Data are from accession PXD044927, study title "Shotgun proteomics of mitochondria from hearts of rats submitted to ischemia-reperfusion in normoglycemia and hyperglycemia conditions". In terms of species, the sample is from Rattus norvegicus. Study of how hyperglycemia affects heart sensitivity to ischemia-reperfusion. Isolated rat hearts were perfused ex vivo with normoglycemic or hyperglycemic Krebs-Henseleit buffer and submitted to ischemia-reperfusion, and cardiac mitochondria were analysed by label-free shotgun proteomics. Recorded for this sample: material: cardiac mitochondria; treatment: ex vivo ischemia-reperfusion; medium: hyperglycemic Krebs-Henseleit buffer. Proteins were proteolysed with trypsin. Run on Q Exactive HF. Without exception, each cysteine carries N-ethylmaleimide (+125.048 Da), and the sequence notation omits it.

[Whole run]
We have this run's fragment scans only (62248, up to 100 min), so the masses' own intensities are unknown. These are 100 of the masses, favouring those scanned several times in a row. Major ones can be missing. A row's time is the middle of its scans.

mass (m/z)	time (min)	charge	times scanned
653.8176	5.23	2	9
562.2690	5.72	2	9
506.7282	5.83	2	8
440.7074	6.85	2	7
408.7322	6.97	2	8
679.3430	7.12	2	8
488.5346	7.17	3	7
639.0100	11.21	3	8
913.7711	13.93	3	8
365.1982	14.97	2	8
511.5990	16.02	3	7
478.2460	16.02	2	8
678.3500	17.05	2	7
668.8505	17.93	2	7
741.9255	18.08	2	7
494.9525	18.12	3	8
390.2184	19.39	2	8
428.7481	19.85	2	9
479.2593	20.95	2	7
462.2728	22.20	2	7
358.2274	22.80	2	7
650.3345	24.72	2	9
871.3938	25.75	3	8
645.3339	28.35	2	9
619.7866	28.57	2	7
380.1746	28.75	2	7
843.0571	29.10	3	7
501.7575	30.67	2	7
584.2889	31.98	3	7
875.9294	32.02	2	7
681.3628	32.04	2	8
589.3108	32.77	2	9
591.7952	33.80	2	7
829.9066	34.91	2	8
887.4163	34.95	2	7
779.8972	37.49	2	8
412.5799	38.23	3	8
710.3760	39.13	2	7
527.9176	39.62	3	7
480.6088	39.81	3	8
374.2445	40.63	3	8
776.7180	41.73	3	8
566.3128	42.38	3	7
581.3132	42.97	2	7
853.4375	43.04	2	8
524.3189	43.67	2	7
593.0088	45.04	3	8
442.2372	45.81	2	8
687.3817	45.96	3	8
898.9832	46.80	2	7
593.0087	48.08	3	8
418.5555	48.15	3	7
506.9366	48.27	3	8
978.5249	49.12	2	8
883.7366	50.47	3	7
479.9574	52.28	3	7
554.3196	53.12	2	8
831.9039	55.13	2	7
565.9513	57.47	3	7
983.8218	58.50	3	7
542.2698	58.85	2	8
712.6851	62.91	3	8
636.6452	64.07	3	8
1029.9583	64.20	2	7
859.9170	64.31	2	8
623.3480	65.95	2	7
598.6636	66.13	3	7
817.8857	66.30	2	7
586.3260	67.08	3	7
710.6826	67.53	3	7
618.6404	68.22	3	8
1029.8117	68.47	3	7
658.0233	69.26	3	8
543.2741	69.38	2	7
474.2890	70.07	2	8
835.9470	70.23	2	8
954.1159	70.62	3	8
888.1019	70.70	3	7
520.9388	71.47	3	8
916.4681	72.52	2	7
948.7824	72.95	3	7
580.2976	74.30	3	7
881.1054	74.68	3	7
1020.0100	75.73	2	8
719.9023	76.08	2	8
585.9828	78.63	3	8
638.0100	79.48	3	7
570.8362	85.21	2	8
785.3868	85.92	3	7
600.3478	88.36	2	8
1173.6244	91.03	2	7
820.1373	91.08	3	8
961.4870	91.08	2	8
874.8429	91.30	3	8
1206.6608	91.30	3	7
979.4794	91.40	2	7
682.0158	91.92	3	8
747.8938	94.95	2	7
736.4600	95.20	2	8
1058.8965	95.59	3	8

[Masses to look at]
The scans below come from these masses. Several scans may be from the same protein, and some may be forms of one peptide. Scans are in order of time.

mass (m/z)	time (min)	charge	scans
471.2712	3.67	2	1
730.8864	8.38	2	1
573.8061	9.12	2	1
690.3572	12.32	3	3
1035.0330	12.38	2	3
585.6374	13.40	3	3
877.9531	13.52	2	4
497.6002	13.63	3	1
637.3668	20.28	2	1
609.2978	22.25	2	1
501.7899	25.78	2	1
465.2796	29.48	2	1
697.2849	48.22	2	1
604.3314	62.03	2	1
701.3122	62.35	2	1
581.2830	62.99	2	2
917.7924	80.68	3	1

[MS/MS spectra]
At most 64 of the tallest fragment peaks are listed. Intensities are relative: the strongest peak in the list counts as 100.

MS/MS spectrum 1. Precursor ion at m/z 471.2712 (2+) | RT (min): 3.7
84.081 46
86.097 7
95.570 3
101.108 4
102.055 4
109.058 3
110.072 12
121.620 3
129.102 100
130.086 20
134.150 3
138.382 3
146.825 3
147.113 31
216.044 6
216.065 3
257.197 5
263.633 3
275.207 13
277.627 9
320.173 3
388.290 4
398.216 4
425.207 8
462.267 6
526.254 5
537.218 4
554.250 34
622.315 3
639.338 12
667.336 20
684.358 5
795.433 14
Candidate sequences:
* RMHEIKK 90%
From: NADH dehydrogenase [ubiquinone] iron-sulfur protein 5 (rCG_31129, A6IS32)
Peak assignments: 84.081 imm K-NH3, 86.097 imm L/I, 101.108 imm K, 102.055 imm E, 110.072 imm H, 129.102 y1-H2O, 130.086 y1-NH3, 147.113 y1, 257.197 y2-H2O, 275.207 y2, 277.627 b4 2+, 388.290 y3, 398.216 b6 2+, 425.207 b3, 462.267 prec-H2O 2+, 526.254 a4, 537.218 b4-NH3, 554.250 b4, 639.338 a5, 667.336 b5, 795.433 b6

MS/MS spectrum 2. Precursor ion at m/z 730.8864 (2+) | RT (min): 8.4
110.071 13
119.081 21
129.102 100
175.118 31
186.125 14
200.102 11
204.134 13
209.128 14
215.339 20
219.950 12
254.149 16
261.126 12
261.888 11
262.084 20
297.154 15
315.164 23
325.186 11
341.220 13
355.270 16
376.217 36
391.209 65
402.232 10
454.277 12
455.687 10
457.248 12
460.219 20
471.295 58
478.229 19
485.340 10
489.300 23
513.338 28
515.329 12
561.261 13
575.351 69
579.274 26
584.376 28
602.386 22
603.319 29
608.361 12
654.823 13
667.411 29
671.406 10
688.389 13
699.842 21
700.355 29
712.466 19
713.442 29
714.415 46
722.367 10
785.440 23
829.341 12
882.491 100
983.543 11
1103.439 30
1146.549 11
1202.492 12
Candidate sequences:
* EGKYTPPPHHLGK 99%
From: NADH dehydrogenase [ubiquinone] iron-sulfur protein 5 (rCG_31129, A6IS32)
Peak assignments: 110.071 imm H, 129.102 y1-H2O, 186.125 y2-H2O, 204.134 y2, 297.154 b3-H2O, 315.164 b3, 454.277 y4, 460.219 b4-H2O, 478.229 b4, 561.261 b5-H2O, 579.274 b5, 688.389 y6, 722.367 prec-NH3 2+, 785.440 y7, 882.491 y8, 983.543 y9

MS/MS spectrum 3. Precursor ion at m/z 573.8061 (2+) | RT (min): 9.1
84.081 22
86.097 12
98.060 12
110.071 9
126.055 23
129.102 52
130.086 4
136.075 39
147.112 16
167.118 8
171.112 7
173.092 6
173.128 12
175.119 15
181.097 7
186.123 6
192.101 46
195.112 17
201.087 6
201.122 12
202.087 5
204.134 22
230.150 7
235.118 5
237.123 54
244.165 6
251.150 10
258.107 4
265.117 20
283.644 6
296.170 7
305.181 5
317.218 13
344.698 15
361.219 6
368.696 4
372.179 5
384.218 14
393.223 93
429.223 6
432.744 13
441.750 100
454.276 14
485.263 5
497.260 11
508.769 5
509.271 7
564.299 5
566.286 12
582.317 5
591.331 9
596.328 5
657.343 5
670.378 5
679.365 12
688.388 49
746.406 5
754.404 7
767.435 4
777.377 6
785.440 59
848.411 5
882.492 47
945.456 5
Compared with scan 2, the neutral mass is about 314.16 Da lighter. Shared peaks include that scan's y2, y4, y6, y7 and y8. Shifted by that mass: that scan's b5 to 265.117 (b2 here).
Candidate sequences:
* YTPPPHHLGK 99%
From: NADH dehydrogenase [ubiquinone] iron-sulfur protein 5 (rCG_31129, A6IS32)
Peak assignments: 84.081 imm K-NH3, 86.097 imm L/I, 110.071 imm H, 129.102 y1-H2O, 130.086 y1-NH3, 136.075 imm Y, 147.112 y1, 167.118 internal-PP-CO, 171.112 internal-LG, 186.123 y2-H2O, 195.112 internal-PP, 204.134 y2, 235.118 internal-PH, 237.123 a2, 251.150 internal-HL, 265.117 b2, 296.170 y5 2+, 317.218 y3, 344.698 y6 2+, 372.179 internal-PHH, 393.223 y7 2+, 429.223 internal-PPPH, 441.750 y8 2+, 454.276 y4, 485.263 internal-PHHL, 566.286 internal-PPPHH, 582.317 internal-PPHHL, 591.331 y5, 679.365 internal-PPPHHL, 688.388 y6, 785.440 y7, 882.492 y8

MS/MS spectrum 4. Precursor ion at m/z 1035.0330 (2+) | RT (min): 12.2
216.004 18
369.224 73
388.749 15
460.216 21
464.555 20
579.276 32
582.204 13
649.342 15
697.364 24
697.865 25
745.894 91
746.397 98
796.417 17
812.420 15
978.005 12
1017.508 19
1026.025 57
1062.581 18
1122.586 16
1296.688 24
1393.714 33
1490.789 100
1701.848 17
Against scan 2, the neutral mass is about 608.29 Da heavier. The peaks in common include that scan's b5. Shifted by that mass: scan 2's y2 to 812.420 (y7 here), y4 to 1062.581 (y9 here), y6 to 1296.688 (y11 here), y7 to 1393.714 (y12 here), y8 to 1490.789 (y13 here).
Candidate sequences:
* EGKYTPPPHHLGKEEPRP 90%
From: NADH dehydrogenase [ubiquinone] iron-sulfur protein 5 (rCG_31129, A6IS32)
Peak assignments: 369.224 y3, 460.216 b4-H2O, 579.276 b5, 697.364 y12 2+, 697.865 y12 2+ 13C, 745.894 y13 2+, 746.397 y13 2+ 13C, 796.417 y14 2+, 812.420 y7, 1026.025 prec-H2O 2+, 1062.581 y9, 1296.688 y11, 1393.714 y12, 1490.789 y13

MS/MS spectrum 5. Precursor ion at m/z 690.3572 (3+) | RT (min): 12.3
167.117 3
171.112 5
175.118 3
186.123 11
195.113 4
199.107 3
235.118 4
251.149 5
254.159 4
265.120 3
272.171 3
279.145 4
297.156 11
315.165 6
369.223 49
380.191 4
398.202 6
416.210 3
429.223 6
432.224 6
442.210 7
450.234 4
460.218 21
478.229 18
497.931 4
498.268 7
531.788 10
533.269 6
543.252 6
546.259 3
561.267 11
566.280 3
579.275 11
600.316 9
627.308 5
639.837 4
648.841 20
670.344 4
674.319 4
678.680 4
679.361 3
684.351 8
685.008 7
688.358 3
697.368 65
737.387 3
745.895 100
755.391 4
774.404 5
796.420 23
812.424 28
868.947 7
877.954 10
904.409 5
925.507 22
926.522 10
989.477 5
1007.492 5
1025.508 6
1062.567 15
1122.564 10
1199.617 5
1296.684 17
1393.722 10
Same neutral mass as scan 4, in a different charge state and at about the same time. Shared peaks include that scan's y3, y7, y9, y11, y12, y12 2+, y13 2+ and y14 2+.
Candidate sequences:
* EGKYTPPPHHLGKEEPRP 99%
From: NADH dehydrogenase [ubiquinone] iron-sulfur protein 5 (rCG_31129, A6IS32)
Peak assignments: 167.117 internal-PP-CO, 171.112 internal-LG, 186.123 internal-GK, 195.113 internal-PP, 199.107 internal-TP, 235.118 internal-PH, 251.149 internal-HL, 254.159 y2-H2O, 265.120 internal-YT, 272.171 y2, 297.156 b3-H2O, 315.165 b3, 369.223 y3, 398.202 y7-NH3 2+, 429.223 internal-PPPH, 450.234 a4, 460.218 b4-H2O, 478.229 b4, 498.268 y4, 531.788 y9 2+, 561.267 b5-H2O, 566.280 internal-PPPHH, 579.275 b5, 600.316 y10 2+, 627.308 y5, 639.837 y11-H2O 2+, 648.841 y11 2+, 679.361 internal-PPPHHL, 684.351 prec-H2O 3+, 688.358 y12-H2O 2+, 697.368 y12 2+, 737.387 y6-H2O, 745.895 y13 2+, 796.420 y14 2+, 812.424 y7, 868.947 y15-H2O 2+, 877.954 y15 2+, 925.507 y8, 989.477 b9-H2O, 1007.492 b9, 1062.567 y9, 1199.617 y10, 1296.684 y11, 1393.722 y12

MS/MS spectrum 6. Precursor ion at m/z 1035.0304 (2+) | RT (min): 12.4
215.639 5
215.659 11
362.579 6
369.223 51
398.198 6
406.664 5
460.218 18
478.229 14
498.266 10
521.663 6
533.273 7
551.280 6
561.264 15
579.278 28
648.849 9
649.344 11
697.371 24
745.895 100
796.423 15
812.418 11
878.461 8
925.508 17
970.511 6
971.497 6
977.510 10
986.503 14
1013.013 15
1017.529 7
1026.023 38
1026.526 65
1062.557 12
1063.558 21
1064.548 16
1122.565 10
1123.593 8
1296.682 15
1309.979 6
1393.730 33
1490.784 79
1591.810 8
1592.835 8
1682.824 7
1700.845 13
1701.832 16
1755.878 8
The same neutral mass as scan 5, at another charge and at about the same time. The peaks in common include scan 5's y8, y9, y11, y11 2+, y12, y12 2+, y13 2+ and y14 2+.
Candidate sequences:
* EGKYTPPPHHLGKEEPRP 99%
From: NADH dehydrogenase [ubiquinone] iron-sulfur protein 5 (rCG_31129, A6IS32)
Peak assignments: 369.223 y3, 460.218 b4-H2O, 478.229 b4, 498.266 y4, 551.280 a5, 561.264 b5-H2O, 579.278 b5, 648.849 y11 2+, 697.371 y12 2+, 745.895 y13 2+, 796.423 y14 2+, 812.418 y7, 925.508 y8, 970.511 y17 2+, 977.510 b17 2+, 1026.023 prec-H2O 2+, 1026.526 prec-NH3 2+, 1062.557 y9, 1296.682 y11, 1393.730 y12, 1490.784 y13, 1682.824 b15-H2O, 1700.845 b15

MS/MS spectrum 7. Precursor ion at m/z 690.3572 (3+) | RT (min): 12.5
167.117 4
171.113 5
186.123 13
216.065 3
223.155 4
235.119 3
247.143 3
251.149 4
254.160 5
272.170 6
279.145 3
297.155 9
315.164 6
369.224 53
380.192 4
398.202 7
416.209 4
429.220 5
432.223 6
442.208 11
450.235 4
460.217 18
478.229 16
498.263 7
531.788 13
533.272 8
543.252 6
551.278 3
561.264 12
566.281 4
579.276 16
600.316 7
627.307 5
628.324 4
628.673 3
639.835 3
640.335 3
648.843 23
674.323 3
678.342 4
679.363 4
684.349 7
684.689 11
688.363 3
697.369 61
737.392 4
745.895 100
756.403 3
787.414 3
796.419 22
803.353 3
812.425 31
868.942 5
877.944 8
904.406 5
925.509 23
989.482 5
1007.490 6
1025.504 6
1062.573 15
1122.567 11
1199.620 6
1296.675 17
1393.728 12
Same precursor as scan 5 and at about the same time. Shared peaks include that scan's y10 2+, y11, y11 2+, y12, y12 2+, y13 2+, y14 2+ and y15 2+.
Candidate sequences:
* EGKYTPPPHHLGKEEPRP 99%
From: NADH dehydrogenase [ubiquinone] iron-sulfur protein 5 (rCG_31129, A6IS32)
Peak assignments: 171.113 internal-LG, 186.123 internal-GK, 223.155 internal-HL-CO, 235.119 internal-PH, 251.149 internal-HL, 254.160 y2-H2O, 272.170 y2, 297.155 b3-H2O, 315.164 b3, 369.224 y3, 398.202 y7-NH3 2+, 429.220 internal-PPPH, 450.235 a4, 460.217 b4-H2O, 478.229 b4, 498.263 y4, 531.788 y9 2+, 551.278 a5, 561.264 b5-H2O, 566.281 internal-PPPHH, 579.276 b5, 600.316 y10 2+, 627.307 y5, 639.835 y11-H2O 2+, 640.335 y11-NH3 2+, 648.843 y11 2+, 679.363 internal-PPPHHL, 684.349 prec-H2O 3+, 684.689 prec-H2O 3+ 13C, 688.363 y12-H2O 2+, 697.369 y12 2+, 737.392 y6-H2O, 745.895 y13 2+, 787.414 y14-H2O 2+, 796.419 y14 2+, 812.425 y7, 868.942 y15-H2O 2+, 877.944 y15 2+, 925.509 y8, 989.482 b9-H2O, 1007.490 b9, 1062.573 y9, 1199.620 y10, 1296.675 y11, 1393.728 y12

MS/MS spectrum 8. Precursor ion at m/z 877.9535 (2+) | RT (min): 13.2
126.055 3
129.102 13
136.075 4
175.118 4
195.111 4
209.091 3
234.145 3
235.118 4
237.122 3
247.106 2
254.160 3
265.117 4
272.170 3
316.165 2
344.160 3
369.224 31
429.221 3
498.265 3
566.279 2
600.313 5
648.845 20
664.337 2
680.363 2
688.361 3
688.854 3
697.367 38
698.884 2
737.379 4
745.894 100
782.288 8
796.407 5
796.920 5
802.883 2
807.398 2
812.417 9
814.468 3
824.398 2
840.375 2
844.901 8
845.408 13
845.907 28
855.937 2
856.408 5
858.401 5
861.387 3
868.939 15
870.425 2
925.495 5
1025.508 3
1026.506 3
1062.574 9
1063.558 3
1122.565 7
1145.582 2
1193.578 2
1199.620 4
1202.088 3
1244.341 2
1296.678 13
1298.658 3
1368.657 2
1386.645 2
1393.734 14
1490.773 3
Relative to scan 6, the neutral mass is about 314.15 Da lighter. Shared peaks include that scan's y9, y11, y11 2+, y12, y12 2+, y13, y13 2+ and y14 2+. Moved by the same mass: that scan's b5 to 265.117 (b2 here).
Candidate sequences:
* YTPPPHHLGKEEPRP 99%
From: NADH dehydrogenase [ubiquinone] iron-sulfur protein 5 (rCG_31129, A6IS32)
Peak assignments: 136.075 imm Y, 195.111 internal-PP, 235.118 internal-PH, 237.122 a2, 247.106 b2-H2O, 254.160 y2-H2O, 265.117 b2, 272.170 y2, 344.160 b3-H2O, 369.224 y3, 429.221 internal-PPPH, 498.265 y4, 566.279 internal-PPPHH, 600.313 y10 2+, 648.845 y11 2+, 688.361 y12-H2O 2+, 688.854 y12-NH3 2+, 697.367 y12 2+, 737.379 y13-NH3 2+, 745.894 y13 2+, 796.407 y14 2+, 812.417 y7, 868.939 prec-H2O 2+, 925.495 y8, 1062.574 y9, 1199.620 y10, 1296.678 y11, 1368.657 b12-H2O, 1393.734 y12, 1490.773 y13

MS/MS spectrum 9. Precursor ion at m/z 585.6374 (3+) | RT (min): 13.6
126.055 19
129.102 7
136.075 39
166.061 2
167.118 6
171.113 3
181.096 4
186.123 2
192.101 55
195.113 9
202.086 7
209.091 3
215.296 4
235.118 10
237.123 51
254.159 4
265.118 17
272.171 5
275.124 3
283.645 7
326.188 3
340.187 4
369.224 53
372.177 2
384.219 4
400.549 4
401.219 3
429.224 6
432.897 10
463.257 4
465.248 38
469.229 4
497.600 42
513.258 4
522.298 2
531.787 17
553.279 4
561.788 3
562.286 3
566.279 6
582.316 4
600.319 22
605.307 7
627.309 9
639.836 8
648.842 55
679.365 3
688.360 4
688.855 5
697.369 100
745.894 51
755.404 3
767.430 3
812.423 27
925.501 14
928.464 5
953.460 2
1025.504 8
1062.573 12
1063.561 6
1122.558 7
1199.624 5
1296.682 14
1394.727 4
Same neutral mass as scan 8, in a different charge state and at about the same time. Shared peaks include scan 8's y8, y9, y10, y10 2+, y11, y11 2+, y12 2+ and y13 2+.
Candidate sequences:
* YTPPPHHLGKEEPRP 99%
From: NADH dehydrogenase [ubiquinone] iron-sulfur protein 5 (rCG_31129, A6IS32)
Peak assignments: 136.075 imm Y, 167.118 internal-PP-CO, 171.113 internal-LG, 186.123 internal-GK, 195.113 internal-PP, 235.118 internal-PH, 237.123 a2, 254.159 y2-H2O, 265.118 b2, 272.171 y2, 275.124 internal-HH, 369.224 y3, 372.177 internal-PHH, 429.224 internal-PPPH, 463.257 y8 2+, 465.248 y12 3+, 469.229 internal-PPHH, 497.600 y13 3+, 531.787 y9 2+, 566.279 internal-PPPHH, 582.316 internal-PPHHL, 600.319 y10 2+, 627.309 y5, 639.836 y11-H2O 2+, 648.842 y11 2+, 679.365 internal-PPPHHL, 688.360 y12-H2O 2+, 688.855 y12-NH3 2+, 697.369 y12 2+, 745.894 y13 2+, 755.404 y6, 812.423 y7, 925.501 y8, 1062.573 y9, 1199.624 y10, 1296.682 y11

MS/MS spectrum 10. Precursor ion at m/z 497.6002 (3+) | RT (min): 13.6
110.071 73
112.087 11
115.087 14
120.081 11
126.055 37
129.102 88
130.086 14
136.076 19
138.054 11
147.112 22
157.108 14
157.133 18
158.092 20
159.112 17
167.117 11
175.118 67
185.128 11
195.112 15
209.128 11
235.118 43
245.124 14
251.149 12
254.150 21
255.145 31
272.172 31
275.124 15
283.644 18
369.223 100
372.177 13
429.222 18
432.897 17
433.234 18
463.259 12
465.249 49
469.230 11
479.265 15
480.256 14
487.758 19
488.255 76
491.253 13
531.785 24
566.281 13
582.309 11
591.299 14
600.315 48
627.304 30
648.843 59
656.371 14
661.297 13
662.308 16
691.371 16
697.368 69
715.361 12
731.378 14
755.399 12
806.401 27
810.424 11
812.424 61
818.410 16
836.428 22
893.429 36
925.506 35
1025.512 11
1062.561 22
Compared with scan 9, the neutral mass is about 264.11 Da lighter. Recurring here: that scan's y8, y8 2+, y9, y9 2+, y10 2+, y11 2+, y12 2+ and y12 3+.
Candidate sequences:
* PPPHHLGKEEPRP 99%
From: NADH dehydrogenase [ubiquinone] iron-sulfur protein 5 (rCG_31129, A6IS32)
Peak assignments: 110.071 imm H, 112.087 imm R-NH3, 167.117 a2, 195.112 b2, 235.118 internal-PH, 251.149 internal-HL, 255.145 y2-NH3, 272.172 y2, 275.124 internal-HH, 283.644 b5 2+, 369.223 y3, 372.177 internal-PHH, 429.222 b4, 432.897 y11 3+, 433.234 y11 3+ 13C, 463.259 y8 2+, 465.249 y12 3+, 469.230 internal-PPHH, 480.256 y4-H2O, 488.255 b9-H2O 2+, 531.785 y9 2+, 566.281 b5, 582.309 internal-PPHHL, 600.315 y10 2+, 627.304 y5, 648.843 y11 2+, 697.368 y12 2+, 755.399 y6, 812.424 y7, 925.506 y8, 1062.561 y9

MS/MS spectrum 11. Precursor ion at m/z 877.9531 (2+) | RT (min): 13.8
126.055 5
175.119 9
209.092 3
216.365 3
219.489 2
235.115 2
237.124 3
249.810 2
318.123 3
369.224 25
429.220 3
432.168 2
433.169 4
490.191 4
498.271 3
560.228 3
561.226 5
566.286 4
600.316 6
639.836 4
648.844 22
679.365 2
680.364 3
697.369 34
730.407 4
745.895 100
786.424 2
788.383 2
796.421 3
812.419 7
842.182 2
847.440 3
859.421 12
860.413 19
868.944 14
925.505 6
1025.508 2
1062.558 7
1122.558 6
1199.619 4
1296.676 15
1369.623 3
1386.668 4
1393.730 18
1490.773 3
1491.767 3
The same precursor as scan 8. Shared peaks include scan 8's y10 2+, y11, y11 2+, y12, y12 2+, y13, y13 2+ and y14 2+.
Candidate sequences:
* YTPPPHHLGKEEPRP 99%
From: NADH dehydrogenase [ubiquinone] iron-sulfur protein 5 (rCG_31129, A6IS32)
Peak assignments: 237.124 a2, 369.224 y3, 429.220 internal-PPPH, 498.271 y4, 566.286 internal-PPPHH, 600.316 y10 2+, 639.836 y11-H2O 2+, 648.844 y11 2+, 679.365 internal-PPPHHL, 697.369 y12 2+, 745.895 y13 2+, 796.421 y14 2+, 812.419 y7, 868.944 prec-H2O 2+, 925.505 y8, 1062.558 y9, 1199.619 y10, 1296.676 y11, 1386.668 b12, 1393.730 y12, 1490.773 y13, 1491.767 y13 13C

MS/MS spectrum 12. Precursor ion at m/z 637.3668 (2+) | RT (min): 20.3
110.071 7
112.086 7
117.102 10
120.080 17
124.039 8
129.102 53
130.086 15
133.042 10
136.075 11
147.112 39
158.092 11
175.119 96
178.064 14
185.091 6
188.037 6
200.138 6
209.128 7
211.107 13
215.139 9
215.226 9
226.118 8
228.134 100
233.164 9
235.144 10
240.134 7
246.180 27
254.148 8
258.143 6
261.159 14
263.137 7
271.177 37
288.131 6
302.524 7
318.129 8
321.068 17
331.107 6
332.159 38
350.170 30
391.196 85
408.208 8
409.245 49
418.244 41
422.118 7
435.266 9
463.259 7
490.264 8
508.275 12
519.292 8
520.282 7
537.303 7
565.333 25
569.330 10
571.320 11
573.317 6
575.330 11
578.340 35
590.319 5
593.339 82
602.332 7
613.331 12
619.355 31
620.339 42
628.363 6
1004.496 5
Candidate sequences: no peptide assigned

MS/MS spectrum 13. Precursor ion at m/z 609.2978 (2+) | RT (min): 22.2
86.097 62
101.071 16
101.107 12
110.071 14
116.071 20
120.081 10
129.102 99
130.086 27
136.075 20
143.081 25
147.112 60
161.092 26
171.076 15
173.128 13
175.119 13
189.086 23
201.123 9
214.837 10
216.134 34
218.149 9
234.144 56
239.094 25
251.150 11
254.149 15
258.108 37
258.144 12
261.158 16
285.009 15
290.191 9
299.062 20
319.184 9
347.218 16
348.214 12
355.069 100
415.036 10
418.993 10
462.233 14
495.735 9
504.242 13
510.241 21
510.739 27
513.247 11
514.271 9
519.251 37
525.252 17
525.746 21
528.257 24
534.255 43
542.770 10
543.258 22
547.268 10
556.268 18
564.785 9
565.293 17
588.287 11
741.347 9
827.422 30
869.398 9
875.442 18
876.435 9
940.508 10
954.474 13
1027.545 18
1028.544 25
Candidate sequences: unknown

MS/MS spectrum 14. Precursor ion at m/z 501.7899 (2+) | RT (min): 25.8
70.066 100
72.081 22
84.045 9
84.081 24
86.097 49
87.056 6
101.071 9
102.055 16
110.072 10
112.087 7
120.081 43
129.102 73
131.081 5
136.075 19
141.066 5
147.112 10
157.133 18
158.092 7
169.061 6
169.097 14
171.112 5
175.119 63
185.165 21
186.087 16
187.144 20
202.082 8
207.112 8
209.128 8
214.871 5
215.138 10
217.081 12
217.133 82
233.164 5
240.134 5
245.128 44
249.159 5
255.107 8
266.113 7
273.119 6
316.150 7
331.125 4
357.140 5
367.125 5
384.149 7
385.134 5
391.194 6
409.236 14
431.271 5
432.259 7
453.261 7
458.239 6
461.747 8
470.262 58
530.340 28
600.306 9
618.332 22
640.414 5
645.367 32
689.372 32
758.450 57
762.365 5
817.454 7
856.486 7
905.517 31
Candidate sequences:
* PFLDVQKR 99%
From: NADH dehydrogenase [ubiquinone] iron-sulfur protein 5 (rCG_31129, A6IS32)
Peak assignments: 70.066 imm P, 72.081 imm V, 84.045 imm Q-NH3, 84.081 imm K-NH3, 86.097 imm L/I, 101.071 imm Q, 112.087 imm R-NH3, 120.081 imm F, 158.092 y1-NH3, 175.119 y1, 217.133 a2, 245.128 b2, 431.271 y3, 453.261 y7 2+, 530.340 y4, 645.367 y5, 758.450 y6, 905.517 y7

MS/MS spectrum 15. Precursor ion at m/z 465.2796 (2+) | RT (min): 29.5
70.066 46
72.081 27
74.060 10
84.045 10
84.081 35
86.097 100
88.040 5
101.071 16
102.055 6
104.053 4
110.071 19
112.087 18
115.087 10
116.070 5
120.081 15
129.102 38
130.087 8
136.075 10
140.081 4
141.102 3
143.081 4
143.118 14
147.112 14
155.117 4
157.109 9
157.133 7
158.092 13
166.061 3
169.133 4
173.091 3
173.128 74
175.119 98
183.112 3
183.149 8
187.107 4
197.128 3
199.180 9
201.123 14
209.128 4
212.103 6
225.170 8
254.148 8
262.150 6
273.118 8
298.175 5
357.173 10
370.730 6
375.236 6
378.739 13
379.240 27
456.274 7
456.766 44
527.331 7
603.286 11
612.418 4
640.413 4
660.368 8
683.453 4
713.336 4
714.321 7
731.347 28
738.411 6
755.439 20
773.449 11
Candidate sequences:
* RLGISLDR 99%
From: NADH dehydrogenase [ubiquinone] iron-sulfur protein 5 (rCG_31129, A6IS32)
Peak assignments: 86.097 imm L/I, 88.040 imm D, 112.087 imm R-NH3, 157.109 y1-H2O, 158.092 y1-NH3, 175.119 y1, 273.118 y2-NH3, 456.274 prec-H2O 2+, 456.766 prec-NH3 2+, 527.331 b5, 612.418 a6, 640.413 b6, 660.368 y6, 738.411 b7-NH3, 755.439 b7, 773.449 y7

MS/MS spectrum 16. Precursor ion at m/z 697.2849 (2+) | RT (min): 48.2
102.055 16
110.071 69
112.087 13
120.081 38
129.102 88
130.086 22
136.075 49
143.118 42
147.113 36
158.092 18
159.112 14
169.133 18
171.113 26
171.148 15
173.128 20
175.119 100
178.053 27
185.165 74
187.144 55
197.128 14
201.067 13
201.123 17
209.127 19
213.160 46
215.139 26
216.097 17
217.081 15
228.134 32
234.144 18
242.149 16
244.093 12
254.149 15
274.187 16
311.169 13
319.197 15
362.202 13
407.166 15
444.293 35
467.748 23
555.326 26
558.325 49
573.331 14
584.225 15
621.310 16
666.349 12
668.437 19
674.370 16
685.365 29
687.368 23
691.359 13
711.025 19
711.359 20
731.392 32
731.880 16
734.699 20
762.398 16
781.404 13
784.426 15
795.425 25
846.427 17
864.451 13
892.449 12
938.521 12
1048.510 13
Candidate sequences: unassigned

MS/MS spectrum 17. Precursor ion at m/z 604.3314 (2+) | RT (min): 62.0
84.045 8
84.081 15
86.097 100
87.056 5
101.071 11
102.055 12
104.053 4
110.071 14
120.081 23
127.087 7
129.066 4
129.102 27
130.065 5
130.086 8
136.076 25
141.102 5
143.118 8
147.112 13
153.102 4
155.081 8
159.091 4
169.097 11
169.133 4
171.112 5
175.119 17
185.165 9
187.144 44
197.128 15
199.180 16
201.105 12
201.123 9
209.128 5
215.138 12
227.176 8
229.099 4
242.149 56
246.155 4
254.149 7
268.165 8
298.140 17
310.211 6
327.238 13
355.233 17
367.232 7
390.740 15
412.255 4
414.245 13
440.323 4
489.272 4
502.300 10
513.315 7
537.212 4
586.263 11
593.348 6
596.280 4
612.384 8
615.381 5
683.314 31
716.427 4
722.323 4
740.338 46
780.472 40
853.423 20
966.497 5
Candidate sequences:
* GALLLGPPGCGK 99%
From: Mitochondrial inner membrane m-AAA protease component paraplegin (Spg7, Q7TT47)
Peak assignments: 84.081 imm K-NH3, 86.097 imm L/I, 101.071 a2, 129.066 b2, 129.102 y1-H2O, 130.086 y1-NH3, 147.112 y1, 242.149 b3, 268.165 internal-LGP, 327.238 a4, 355.233 b4, 537.212 internal-PPGCG, 586.263 y5, 683.314 y6, 740.338 y7, 853.423 y8, 966.497 y9

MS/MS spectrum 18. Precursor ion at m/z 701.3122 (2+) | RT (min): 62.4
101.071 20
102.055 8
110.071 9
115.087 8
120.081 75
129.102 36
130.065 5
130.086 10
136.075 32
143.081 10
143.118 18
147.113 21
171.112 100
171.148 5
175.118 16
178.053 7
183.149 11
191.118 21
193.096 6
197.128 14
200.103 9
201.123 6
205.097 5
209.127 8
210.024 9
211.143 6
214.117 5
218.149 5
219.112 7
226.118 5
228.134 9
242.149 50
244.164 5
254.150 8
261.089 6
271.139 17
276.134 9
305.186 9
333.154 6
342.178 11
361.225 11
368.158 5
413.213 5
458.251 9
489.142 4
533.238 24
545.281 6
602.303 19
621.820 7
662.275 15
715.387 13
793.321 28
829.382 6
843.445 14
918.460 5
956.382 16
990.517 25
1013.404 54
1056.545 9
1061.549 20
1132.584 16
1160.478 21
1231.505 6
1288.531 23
Candidate sequences:
* IGAFGYMECSAK 99%
From: Transforming protein RhoA (Rhoa, P61589)
Peak assignments: 102.055 imm E, 120.081 imm F, 129.102 y1-H2O, 130.086 y1-NH3, 136.075 imm Y, 143.118 a2, 147.113 y1, 171.112 b2, 191.118 internal-AF-CO, 201.123 y2-NH3, 205.097 internal-FG, 218.149 y2, 219.112 internal-AF, 242.149 b3, 261.089 internal-ME, 276.134 internal-GAF, 333.154 internal-GAFG, 368.158 internal-FGY, 533.238 y4, 662.275 y5, 793.321 y6, 956.382 y7, 1013.404 y8, 1160.478 y9, 1231.505 y10, 1288.531 y11
Apparently also in the isolation window: AAQAAFQLGSPWR (2+, m/z 701.87): 143.081 b2, 175.118 y1, 271.139 b3, 342.178 b4, 413.213 b5, 458.251 y3, 545.281 y4, 602.303 y5, 715.387 y6, 843.445 y7, 990.517 y8, 1061.549 y9, 1132.584 y10

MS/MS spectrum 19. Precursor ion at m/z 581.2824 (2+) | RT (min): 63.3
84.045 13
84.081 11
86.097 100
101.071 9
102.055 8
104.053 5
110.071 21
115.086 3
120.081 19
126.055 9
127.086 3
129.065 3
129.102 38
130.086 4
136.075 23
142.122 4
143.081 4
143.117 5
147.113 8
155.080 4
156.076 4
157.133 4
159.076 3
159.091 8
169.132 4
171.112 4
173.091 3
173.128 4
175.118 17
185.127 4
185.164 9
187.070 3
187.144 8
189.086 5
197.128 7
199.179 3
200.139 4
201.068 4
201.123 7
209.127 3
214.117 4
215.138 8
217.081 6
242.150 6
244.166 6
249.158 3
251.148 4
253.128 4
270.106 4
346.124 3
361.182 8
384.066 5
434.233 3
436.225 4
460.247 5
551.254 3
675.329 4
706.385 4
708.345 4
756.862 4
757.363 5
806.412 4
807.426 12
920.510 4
Candidate sequences: none found

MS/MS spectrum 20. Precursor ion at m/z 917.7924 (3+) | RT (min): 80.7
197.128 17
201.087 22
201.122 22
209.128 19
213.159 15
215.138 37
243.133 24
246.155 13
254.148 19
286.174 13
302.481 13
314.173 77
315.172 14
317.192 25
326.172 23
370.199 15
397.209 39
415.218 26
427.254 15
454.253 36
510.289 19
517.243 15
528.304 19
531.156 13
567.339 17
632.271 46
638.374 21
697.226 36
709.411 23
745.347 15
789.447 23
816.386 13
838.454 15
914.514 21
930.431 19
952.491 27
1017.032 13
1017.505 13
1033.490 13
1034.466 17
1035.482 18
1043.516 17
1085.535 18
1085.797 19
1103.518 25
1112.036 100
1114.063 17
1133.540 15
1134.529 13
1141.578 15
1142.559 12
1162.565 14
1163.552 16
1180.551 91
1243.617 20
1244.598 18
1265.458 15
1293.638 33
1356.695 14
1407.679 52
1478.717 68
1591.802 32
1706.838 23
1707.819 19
Candidate sequences:
* LAELTPGFSGADIANICNEAALHAAR via the M+1 peak 99%
From: Mitochondrial inner membrane m-AAA protease component paraplegin (Spg7, Q7TT47)
Peak assignments: 197.128 internal-LT-H2O, 201.087 internal-AE, 215.138 internal-LT, 243.133 internal-EL, 246.155 y2, 286.174 a3, 314.173 b3, 317.192 y3, 415.218 internal-AELT, 427.254 b4, 454.253 y4, 510.289 b5-H2O, 517.243 internal-PGFSGA, 528.304 b5, 567.339 y5, 638.374 y6, 709.411 y7, 838.454 y8, 952.491 y9, 1103.518 y21-NH3 2+, 1112.036 y21 2+, 1162.565 y22 2+, 1180.551 y10, 1244.598 b24-NH3 2+, 1293.638 y11, 1407.679 y12, 1478.717 y13, 1591.802 y14, 1706.838 y15

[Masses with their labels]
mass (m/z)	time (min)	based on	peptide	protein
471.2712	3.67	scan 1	RMHEIKK	NADH dehydrogenase [ubiquinone] iron-sulfur protein 5 (A6IS32)
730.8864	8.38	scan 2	EGKYTPPPHHLGK	NADH dehydrogenase [ubiquinone] iron-sulfur protein 5 (A6IS32)
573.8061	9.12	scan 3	YTPPPHHLGK	NADH dehydrogenase [ubiquinone] iron-sulfur protein 5 (A6IS32)
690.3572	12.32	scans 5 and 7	EGKYTPPPHHLGKEEPRP	NADH dehydrogenase [ubiquinone] iron-sulfur protein 5 (A6IS32)
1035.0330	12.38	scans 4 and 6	EGKYTPPPHHLGKEEPRP	NADH dehydrogenase [ubiquinone] iron-sulfur protein 5 (A6IS32)
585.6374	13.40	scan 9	YTPPPHHLGKEEPRP	NADH dehydrogenase [ubiquinone] iron-sulfur protein 5 (A6IS32)
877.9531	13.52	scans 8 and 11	YTPPPHHLGKEEPRP	NADH dehydrogenase [ubiquinone] iron-sulfur protein 5 (A6IS32)
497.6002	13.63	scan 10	PPPHHLGKEEPRP	NADH dehydrogenase [ubiquinone] iron-sulfur protein 5 (A6IS32)
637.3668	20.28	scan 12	unknown	-
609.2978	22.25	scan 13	unknown	-
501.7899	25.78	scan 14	PFLDVQKR	NADH dehydrogenase [ubiquinone] iron-sulfur protein 5 (A6IS32)
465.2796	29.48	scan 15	RLGISLDR	NADH dehydrogenase [ubiquinone] iron-sulfur protein 5 (A6IS32)
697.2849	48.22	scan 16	unknown	-
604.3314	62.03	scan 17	GALLLGPPGCGK	Spg7
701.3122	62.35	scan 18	IGAFGYMECSAK	Rhoa
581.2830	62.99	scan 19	unknown	-
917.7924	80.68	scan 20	LAELTPGFSGADIANICNEAALHAAR via the M+1 peak	Spg7

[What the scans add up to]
- Scans 1, 2, 3, 4, 5, 6, 7, 8, 9, 10, 11, 14 and 15: 8 peptides of NADH dehydrogenase [ubiquinone] iron-sulfur protein 5 (rCG_31129, A6IS32). These scans cover residues 42-56, 115-121 and 129-146 of its 146 residues.
- Scans 17 and 20: 2 peptides of Mitochondrial inner membrane m-AAA protease component paraplegin (Spg7, Q7TT47). These scans cover residues 344-355 and 509-534 of its 781 residues.